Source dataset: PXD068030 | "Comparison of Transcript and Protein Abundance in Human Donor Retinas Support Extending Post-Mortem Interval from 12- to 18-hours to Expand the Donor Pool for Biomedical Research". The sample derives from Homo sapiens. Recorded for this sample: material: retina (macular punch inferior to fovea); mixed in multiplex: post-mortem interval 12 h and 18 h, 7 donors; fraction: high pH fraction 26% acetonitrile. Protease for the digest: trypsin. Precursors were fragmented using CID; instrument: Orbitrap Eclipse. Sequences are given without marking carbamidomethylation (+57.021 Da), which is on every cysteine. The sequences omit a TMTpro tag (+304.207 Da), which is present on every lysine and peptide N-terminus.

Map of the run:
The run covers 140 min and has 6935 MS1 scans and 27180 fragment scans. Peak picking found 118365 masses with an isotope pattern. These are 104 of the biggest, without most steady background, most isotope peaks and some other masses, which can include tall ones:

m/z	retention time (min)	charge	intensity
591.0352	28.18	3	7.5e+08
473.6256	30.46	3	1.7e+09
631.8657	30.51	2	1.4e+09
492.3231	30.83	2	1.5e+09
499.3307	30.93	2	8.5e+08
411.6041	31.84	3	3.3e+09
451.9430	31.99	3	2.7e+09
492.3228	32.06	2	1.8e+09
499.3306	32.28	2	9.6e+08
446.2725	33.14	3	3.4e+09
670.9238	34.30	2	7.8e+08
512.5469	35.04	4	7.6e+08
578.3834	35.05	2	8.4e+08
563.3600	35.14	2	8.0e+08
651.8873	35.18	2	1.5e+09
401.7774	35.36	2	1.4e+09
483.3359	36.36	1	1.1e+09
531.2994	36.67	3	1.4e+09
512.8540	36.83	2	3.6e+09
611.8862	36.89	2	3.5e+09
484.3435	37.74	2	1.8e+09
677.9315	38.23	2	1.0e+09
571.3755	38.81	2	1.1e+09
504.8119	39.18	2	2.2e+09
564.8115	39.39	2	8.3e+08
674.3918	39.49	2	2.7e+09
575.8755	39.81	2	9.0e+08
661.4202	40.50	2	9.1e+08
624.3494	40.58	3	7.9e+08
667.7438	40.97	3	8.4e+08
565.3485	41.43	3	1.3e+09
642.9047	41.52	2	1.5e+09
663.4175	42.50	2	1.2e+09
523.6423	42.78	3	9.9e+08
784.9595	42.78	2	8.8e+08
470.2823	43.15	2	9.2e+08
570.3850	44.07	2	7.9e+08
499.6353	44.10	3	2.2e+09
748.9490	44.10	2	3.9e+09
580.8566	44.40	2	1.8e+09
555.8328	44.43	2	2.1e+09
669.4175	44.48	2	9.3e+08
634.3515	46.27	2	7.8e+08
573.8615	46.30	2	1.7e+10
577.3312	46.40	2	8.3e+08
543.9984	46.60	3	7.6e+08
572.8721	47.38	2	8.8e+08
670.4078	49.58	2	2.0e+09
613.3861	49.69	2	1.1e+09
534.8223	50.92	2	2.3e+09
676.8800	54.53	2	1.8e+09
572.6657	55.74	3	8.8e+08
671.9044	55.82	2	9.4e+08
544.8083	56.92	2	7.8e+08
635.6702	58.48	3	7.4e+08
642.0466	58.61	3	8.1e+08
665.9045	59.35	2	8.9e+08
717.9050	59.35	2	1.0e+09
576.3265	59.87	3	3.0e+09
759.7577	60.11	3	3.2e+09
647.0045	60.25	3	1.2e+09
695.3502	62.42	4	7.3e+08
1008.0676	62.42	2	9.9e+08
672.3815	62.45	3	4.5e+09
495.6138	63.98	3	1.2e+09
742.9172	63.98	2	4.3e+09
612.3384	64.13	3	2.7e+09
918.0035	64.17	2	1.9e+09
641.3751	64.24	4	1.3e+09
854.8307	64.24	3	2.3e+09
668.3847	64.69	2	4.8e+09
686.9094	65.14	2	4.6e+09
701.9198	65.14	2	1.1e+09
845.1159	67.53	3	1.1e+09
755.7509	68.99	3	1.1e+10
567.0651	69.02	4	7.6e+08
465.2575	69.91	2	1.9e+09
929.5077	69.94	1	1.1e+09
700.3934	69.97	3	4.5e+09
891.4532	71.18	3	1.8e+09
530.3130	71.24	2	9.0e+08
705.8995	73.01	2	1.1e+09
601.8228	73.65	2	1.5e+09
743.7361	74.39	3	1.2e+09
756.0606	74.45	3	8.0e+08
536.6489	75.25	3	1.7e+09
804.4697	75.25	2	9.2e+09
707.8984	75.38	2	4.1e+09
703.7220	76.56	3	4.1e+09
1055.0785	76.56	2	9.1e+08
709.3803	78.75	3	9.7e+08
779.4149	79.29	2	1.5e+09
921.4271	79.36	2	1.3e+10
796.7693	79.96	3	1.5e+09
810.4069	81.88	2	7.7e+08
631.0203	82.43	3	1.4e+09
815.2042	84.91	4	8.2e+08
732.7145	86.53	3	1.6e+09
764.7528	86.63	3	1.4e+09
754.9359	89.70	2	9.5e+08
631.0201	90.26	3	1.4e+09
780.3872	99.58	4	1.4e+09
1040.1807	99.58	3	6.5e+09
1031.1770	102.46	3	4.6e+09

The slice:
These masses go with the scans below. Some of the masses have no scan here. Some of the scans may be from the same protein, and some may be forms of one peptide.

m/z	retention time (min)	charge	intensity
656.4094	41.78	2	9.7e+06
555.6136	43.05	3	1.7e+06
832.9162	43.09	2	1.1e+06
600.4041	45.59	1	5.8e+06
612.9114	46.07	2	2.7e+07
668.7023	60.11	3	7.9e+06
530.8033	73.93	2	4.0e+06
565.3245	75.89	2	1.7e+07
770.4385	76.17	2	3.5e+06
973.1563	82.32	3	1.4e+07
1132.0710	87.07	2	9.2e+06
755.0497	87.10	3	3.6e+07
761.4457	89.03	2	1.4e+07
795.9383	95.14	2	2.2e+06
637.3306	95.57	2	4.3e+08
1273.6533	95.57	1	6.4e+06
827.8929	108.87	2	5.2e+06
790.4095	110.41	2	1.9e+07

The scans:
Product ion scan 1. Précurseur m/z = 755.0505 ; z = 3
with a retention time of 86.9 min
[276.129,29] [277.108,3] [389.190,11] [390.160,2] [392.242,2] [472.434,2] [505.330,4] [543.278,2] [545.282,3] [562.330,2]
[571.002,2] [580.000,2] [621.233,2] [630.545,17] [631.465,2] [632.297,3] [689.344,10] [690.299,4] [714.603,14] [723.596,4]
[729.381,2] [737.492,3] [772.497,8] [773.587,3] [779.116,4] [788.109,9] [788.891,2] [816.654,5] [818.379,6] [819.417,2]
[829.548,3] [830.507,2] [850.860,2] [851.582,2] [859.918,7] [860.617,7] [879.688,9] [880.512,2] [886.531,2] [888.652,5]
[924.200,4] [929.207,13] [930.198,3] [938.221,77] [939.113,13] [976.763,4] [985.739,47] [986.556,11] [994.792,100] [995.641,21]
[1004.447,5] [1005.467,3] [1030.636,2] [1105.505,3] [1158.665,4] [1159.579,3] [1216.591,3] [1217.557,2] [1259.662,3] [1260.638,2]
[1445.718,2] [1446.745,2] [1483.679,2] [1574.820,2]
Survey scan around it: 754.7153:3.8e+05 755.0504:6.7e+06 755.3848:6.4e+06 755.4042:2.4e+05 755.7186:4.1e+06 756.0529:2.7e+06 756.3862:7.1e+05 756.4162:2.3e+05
Peak identities:
| m/z | ion |
|---|---|
| 389.190 | y3 |
| 545.282 | y5 |
| 632.297 | y6 |
| 689.344 | y7 |
| 818.379 | y8 |
| 1004.447 | y9 |
| 1105.505 | y10 |
| 392.242 | b1 |
| 505.330 | b2 |
| 562.330 | b3 |
| 772.497 | b5 |
| 886.531 | b7 |
| 1158.665 | b10 |
| 1259.662 | b11 |
| 1445.718 | b12 |
| 1574.820 | b13 |
| 1005.467 | y9 M+1 |
| 1446.745 | b12 M+1 |
Best hit: SLGPLGGGSQTWEGSGVLPC
Chance of being right: 90%
Source protein: Retinol-binding protein 3 (RBP3, P10745)

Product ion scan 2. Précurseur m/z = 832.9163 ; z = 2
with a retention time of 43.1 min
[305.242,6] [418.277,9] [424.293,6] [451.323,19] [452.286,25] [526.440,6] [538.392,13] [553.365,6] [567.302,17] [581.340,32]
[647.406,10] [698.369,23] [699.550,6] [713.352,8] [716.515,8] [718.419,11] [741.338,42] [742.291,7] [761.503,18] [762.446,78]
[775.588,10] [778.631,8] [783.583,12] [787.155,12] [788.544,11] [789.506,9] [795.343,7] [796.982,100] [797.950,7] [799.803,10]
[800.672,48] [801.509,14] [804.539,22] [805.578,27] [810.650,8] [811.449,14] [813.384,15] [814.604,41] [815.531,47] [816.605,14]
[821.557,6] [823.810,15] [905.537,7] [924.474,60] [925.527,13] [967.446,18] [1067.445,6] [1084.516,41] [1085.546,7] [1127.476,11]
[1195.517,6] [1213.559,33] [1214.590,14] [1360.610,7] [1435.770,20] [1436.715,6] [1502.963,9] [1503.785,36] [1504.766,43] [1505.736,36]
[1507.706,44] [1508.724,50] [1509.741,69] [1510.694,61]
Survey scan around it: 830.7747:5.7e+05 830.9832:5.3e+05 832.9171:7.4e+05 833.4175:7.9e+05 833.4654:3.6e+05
Peak identities:
| m/z | ion |
|---|---|
| 451.323 | y1 |
| 698.369 | y3 |
| 924.474 | y5 |
| 1084.516 | y6 |
| 1213.559 | y7 |
| 452.286 | b1 |
| 581.340 | b2 |
| 741.338 | b3 |
| 967.446 | b5 |
| 1127.476 | b6 |
| 1067.445 | y6-NH3 |
| 1195.517 | y7-H2O |
| 424.293 | a1 |
| 713.352 | a3 |
Best hit: FECPECSK
Chance of being right: 99%
Source protein: Transcription factor Sp4 (SP4, Q02446)

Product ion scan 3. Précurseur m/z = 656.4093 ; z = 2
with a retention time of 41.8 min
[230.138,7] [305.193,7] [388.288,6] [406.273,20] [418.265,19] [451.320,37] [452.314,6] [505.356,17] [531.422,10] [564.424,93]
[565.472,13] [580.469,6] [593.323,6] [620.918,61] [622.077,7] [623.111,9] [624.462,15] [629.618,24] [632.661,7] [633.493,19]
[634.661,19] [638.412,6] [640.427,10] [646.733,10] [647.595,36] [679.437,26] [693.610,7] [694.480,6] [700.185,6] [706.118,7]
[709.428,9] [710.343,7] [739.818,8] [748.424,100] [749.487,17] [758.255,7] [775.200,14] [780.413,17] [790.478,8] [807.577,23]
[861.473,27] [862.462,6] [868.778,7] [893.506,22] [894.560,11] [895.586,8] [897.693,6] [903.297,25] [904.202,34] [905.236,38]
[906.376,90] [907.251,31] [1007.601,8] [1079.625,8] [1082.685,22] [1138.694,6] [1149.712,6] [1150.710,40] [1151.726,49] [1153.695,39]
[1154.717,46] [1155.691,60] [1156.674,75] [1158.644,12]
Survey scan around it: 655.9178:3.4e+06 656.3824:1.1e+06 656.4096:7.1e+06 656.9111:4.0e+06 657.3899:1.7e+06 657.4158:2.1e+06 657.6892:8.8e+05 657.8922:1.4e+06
Peak identities:
| m/z | ion |
|---|---|
| 451.320 | y1 |
| 564.424 | y2 |
| 748.424 | b5 |
| 861.473 | b6 |
| 893.506 | y6-NH3 |
| 862.462 | b6 M+1 |
Best hit: PTSASLK
Chance of being right: 40%
Close rivals: TASPSIK (15%); other (45%)

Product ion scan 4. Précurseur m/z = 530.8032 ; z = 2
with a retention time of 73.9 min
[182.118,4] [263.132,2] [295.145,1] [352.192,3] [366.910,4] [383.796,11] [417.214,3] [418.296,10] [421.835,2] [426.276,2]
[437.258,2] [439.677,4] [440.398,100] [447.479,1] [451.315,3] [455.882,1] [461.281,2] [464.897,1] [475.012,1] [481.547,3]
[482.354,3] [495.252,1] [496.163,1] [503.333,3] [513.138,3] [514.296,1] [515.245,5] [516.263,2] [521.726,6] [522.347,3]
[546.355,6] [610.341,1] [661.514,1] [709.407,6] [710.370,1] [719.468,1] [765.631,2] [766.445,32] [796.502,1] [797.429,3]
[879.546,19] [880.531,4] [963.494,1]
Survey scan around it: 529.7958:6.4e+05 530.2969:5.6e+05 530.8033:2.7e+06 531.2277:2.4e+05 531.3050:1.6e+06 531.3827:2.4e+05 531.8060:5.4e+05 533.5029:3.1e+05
Peak identities:
| m/z | ion |
|---|---|
| 352.192 | y3 |
| 515.245 | y4 |
| 546.355 | b3 |
| 709.407 | b4 |
| 766.445 | b5 |
| 879.546 | b6 |
Best hit: GLAYGLY
Chance of being right: 98%
Source protein: PITH domain-containing protein 1 (PITHD1, Q9GZP4)

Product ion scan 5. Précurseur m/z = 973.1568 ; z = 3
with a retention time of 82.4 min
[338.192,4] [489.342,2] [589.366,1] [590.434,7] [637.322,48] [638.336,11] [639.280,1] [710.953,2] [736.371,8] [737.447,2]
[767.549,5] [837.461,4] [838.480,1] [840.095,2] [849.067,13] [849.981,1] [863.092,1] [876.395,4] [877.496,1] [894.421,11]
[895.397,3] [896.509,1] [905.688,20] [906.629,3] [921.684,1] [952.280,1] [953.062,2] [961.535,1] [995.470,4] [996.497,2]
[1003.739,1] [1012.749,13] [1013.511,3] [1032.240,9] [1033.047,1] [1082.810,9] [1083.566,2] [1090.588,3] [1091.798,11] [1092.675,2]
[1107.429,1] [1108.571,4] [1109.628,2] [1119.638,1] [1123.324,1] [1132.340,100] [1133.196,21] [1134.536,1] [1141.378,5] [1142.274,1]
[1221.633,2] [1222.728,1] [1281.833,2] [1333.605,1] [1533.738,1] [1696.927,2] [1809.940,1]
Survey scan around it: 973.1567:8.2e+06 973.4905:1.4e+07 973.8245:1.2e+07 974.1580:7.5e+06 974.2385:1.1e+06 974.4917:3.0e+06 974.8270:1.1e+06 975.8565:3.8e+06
Peak identities:
| m/z | ion |
|---|---|
| 338.192 | y2 |
| 637.322 | y5 |
| 736.371 | y6 |
| 894.421 | y8 |
| 995.470 | y9 |
| 1108.571 | y10 |
| 1221.633 | y11 |
| 489.342 | b2 |
| 1533.738 | b12 |
| 1809.940 | b14 |
| 876.395 | y8-H2O |
| 1090.588 | y10-H2O |
| 638.336 | y5 M+1 |
Best hit: ALTPQCGSGEDLYILTGTVPSDYR
Chance of being right: 90%
Source protein: Endonuclease domain-containing 1 protein (ENDOD1, O94919)

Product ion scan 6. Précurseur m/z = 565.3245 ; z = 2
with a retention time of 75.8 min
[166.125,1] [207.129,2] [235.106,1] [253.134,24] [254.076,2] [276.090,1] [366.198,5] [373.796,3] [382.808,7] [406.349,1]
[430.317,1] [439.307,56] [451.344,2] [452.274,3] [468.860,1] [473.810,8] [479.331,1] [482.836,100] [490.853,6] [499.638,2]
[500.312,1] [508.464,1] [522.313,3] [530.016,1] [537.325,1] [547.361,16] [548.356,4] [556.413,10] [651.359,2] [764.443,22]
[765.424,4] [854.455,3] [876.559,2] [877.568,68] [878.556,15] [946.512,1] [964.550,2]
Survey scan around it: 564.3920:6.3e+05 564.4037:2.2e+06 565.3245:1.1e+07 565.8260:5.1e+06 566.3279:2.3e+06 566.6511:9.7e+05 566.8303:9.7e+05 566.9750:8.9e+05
Peak identities:
| m/z | ion |
|---|---|
| 366.198 | y3 |
| 651.359 | b4 |
| 764.443 | b5 |
| 964.550 | b7 |
| 235.106 | y2-H2O |
| 522.313 | a3 |
Best hit: TSGTLISF
Chance of being right: 85%
Close rivals: other (15%)
Source protein: NAD(P) transhydrogenase, mitochondrial (NNT, Q13423)

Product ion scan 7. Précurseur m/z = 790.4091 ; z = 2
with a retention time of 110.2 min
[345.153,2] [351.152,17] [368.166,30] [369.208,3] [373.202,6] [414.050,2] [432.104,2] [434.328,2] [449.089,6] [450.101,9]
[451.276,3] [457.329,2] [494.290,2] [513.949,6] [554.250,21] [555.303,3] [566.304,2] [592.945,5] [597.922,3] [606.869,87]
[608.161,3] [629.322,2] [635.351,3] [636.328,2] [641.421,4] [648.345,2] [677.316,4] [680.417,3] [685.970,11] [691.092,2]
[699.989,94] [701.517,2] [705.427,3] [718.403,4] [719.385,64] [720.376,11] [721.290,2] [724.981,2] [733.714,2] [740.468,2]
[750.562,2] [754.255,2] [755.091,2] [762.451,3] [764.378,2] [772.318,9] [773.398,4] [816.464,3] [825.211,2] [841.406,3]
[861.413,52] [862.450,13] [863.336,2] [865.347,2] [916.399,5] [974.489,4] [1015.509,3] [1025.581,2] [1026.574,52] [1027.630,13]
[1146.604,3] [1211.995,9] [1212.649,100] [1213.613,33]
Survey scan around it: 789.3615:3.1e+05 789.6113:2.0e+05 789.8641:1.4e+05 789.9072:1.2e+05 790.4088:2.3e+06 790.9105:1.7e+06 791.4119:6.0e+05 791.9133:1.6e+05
Peak identities:
| m/z | ion |
|---|---|
| 368.166 | y2 |
| 554.250 | y3 |
| 764.378 | y5 |
| 861.413 | y6 |
| 974.489 | y7 |
| 1146.604 | y9 |
| 719.385 | b4 |
| 816.464 | b5 |
| 1026.574 | b7 |
| 1212.649 | b8 |
| 720.376 | b4 M+1 |
Best hit: EGDLPPLWWY
Chance of being right: 98%
Source protein: NADH dehydrogenase [ubiquinone] 1 beta subcomplex subunit 9 (NDUFB9, Q9Y6M9)

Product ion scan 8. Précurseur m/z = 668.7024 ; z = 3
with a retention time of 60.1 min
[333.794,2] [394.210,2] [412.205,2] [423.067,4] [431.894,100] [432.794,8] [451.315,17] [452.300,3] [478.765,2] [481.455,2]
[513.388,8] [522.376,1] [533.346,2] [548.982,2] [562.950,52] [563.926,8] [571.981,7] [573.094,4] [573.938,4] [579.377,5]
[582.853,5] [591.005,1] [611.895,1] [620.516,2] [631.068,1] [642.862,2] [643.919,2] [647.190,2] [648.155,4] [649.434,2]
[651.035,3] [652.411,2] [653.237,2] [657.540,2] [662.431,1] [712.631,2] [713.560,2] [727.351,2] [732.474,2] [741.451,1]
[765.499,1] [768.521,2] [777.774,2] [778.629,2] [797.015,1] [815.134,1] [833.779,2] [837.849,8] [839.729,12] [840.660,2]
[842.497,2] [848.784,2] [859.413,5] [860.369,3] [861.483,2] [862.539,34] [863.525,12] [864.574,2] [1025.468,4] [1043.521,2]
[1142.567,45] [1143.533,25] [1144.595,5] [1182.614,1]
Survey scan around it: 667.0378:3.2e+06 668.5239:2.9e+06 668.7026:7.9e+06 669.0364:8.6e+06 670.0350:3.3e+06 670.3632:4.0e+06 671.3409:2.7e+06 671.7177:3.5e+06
Peak identities:
| m/z | ion |
|---|---|
| 451.315 | y1 |
| 579.377 | y2 |
| 765.499 | y4 |
| 862.539 | y5 |
| 859.413 | b4 |
| 1043.521 | b6 |
| 1142.567 | b7 |
| 1025.468 | b6-H2O |
Best hit: EFYDPSVPVSQK
Chance of being right: 99%
Source protein: Claudin-5 (CLDN5, O00501)

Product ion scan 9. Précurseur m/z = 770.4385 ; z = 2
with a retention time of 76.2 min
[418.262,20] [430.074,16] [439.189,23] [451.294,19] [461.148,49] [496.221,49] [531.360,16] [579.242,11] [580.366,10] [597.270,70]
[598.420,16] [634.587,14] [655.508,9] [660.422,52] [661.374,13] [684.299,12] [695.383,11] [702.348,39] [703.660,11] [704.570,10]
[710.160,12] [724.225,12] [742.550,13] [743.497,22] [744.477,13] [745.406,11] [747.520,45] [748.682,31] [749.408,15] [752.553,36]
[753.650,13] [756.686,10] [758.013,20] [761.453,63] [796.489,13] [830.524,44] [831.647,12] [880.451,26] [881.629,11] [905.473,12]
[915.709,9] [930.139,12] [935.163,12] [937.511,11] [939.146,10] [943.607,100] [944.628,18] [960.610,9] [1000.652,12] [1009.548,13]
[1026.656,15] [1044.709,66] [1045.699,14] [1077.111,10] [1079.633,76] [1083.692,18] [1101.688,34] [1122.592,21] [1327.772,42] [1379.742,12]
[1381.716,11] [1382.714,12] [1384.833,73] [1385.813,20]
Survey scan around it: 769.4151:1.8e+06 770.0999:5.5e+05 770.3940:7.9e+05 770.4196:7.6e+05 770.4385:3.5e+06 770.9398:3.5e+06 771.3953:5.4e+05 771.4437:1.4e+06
Peak identities:
| m/z | ion |
|---|---|
| 439.189 | y4 |
| 496.221 | y5 |
| 597.270 | y6 |
| 880.451 | y9 |
| 1122.592 | y11 |
| 660.422 | b3 |
| 830.524 | b5 |
| 943.607 | b6 |
| 1101.688 | b8 |
| 1327.772 | b10 |
| 1384.833 | b11 |
| 579.242 | y6-H2O |
| 1026.656 | b7-H2O |
| 1083.692 | b8-H2O |
| 761.453 | precursor-H2O(2+) |
Best hit: LLELGITGPEGH
Chance of being right: 99%
Source protein: Dihydropyrimidinase-related protein 4 (DPYSL4, O14531)

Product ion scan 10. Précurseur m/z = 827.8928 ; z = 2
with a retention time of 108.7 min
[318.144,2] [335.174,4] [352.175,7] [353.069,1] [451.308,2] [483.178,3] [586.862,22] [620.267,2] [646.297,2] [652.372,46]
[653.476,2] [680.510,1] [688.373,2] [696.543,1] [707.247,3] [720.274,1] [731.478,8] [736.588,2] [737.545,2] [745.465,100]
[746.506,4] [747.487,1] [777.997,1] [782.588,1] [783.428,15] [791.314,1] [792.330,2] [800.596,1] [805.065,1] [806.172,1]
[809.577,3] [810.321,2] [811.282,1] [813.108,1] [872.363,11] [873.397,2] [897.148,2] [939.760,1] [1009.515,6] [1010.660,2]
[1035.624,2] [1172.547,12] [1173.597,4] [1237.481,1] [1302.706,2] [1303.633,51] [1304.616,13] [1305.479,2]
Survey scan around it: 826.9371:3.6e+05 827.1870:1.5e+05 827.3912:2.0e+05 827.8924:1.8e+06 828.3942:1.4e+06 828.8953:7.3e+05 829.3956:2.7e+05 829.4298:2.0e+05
Peak identities:
| m/z | ion |
|---|---|
| 352.175 | y2 |
| 872.363 | y6 |
| 1237.481 | y9 |
| 783.428 | b4 |
| 1009.515 | b6 |
| 1172.547 | b7 |
| 1303.633 | b8 |
| 1304.616 | b8 M+1 |
Best hit: LSDYPEYMWF
Chance of being right: 99%
Source protein: 1-acyl-sn-glycerol-3-phosphate acyltransferase gamma (AGPAT3, Q9NRZ7)

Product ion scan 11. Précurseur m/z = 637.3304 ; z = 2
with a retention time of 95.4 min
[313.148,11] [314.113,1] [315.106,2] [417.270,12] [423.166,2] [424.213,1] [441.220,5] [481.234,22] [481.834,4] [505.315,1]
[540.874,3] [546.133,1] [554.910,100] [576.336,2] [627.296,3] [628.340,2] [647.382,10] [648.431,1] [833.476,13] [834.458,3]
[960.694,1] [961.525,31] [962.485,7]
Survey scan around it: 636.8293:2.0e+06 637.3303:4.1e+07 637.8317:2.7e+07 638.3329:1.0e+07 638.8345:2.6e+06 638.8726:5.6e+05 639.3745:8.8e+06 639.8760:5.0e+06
Peak identities:
| m/z | ion |
|---|---|
| 313.148 | y2 |
| 441.220 | y3 |
| 627.296 | y4 |
| 505.315 | b2 |
| 576.336 | b3 |
| 647.382 | b4 |
| 833.476 | b5 |
| 961.525 | b6 |
| 628.340 | precursor-H2O(2+) |
Best hit: AEAAWQFF
Chance of being right: 99%
Source protein: S-arrestin (SAG, P10523)

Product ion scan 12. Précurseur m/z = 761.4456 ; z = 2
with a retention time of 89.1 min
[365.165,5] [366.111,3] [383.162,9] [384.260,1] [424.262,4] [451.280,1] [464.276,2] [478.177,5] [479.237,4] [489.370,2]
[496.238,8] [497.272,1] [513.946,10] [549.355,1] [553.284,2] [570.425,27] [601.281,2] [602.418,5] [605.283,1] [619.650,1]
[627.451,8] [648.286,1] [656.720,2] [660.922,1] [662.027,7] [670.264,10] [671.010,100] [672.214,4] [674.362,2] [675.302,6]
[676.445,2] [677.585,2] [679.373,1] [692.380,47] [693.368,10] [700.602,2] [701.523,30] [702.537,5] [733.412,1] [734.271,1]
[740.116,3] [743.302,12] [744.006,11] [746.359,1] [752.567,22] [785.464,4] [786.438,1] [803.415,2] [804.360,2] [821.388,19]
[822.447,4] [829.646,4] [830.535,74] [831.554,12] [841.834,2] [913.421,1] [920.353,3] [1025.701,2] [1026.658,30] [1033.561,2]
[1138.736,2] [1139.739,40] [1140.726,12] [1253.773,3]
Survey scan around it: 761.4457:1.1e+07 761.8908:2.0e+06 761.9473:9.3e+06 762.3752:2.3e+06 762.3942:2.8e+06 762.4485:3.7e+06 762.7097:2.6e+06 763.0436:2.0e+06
Peak identities:
| m/z | ion |
|---|---|
| 383.162 | y3 |
| 496.238 | y4 |
| 692.380 | y6 |
| 821.388 | y7 |
| 1033.561 | y9 |
| 602.418 | b3 |
| 830.535 | b5 |
| 1026.658 | b7 |
| 1139.739 | b8 |
| 1253.773 | b9 |
| 674.362 | y6-H2O |
| 803.415 | y7-H2O |
| 804.360 | y7-NH3 |
| 424.262 | int. PVIN |
| 1140.726 | b8 M+1 |
Best hit: ALLVEPVINSY
Chance of being right: 99%
Source protein: Protein-glutamine gamma-glutamyltransferase 2 (TGM2, P21980)

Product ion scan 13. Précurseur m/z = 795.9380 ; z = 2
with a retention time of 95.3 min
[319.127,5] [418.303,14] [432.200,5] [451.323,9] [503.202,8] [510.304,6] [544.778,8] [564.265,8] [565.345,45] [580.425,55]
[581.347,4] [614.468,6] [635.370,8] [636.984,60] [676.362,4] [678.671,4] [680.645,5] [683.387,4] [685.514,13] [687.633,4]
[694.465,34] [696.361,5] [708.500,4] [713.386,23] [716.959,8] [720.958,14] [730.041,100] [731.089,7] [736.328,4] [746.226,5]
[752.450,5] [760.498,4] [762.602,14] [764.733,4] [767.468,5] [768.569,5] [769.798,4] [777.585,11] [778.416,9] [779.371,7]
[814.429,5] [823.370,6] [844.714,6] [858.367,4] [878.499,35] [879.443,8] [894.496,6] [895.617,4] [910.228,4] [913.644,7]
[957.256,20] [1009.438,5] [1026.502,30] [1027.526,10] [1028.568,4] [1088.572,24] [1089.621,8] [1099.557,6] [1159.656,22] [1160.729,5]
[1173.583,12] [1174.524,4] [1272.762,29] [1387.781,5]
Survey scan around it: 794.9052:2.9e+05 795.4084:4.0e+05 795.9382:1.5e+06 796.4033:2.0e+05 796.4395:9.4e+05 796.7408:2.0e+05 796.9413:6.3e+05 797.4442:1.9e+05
Peak identities:
| m/z | ion |
|---|---|
| 319.127 | y3 |
| 432.200 | y4 |
| 713.386 | y7 |
| 814.429 | y8 |
| 1026.502 | y10 |
| 1173.583 | y11 |
| 418.303 | b1 |
| 878.499 | b5 |
| 1159.656 | b8 |
| 1272.762 | b9 |
| 1387.781 | b10 |
| 696.361 | y7-NH3 |
Best hit: LFPDTPLALDAN
Chance of being right: 99%
Source protein: Interleukin enhancer-binding factor 3 (ILF3, Q12906)

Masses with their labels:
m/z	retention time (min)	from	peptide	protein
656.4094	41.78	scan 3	PTSASLK (only a guess)	-
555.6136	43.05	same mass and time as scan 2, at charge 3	FECPECSK	SP4
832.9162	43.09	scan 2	FECPECSK	SP4
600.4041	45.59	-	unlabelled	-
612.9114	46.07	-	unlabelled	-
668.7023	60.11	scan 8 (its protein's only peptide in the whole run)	EFYDPSVPVSQK	CLDN5 (rests on one peptide)
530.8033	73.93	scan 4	GLAYGLY	PITHD1
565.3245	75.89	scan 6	TSGTLISF	NNT
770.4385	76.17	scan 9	LLELGITGPEGH	DPYSL4
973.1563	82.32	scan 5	ALTPQCGSGEDLYILTGTVPSDYR	ENDOD1
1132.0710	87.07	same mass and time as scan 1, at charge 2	SLGPLGGGSQTWEGSGVLPC	RBP3
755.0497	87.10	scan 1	SLGPLGGGSQTWEGSGVLPC	RBP3
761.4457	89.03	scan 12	ALLVEPVINSY	TGM2
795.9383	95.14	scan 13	LFPDTPLALDAN	ILF3
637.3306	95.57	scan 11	AEAAWQFF	SAG
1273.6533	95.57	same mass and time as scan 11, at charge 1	AEAAWQFF	SAG
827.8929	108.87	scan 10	LSDYPEYMWF	AGPAT3
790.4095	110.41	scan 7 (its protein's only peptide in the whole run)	EGDLPPLWWY	NDUFB9 (rests on one peptide)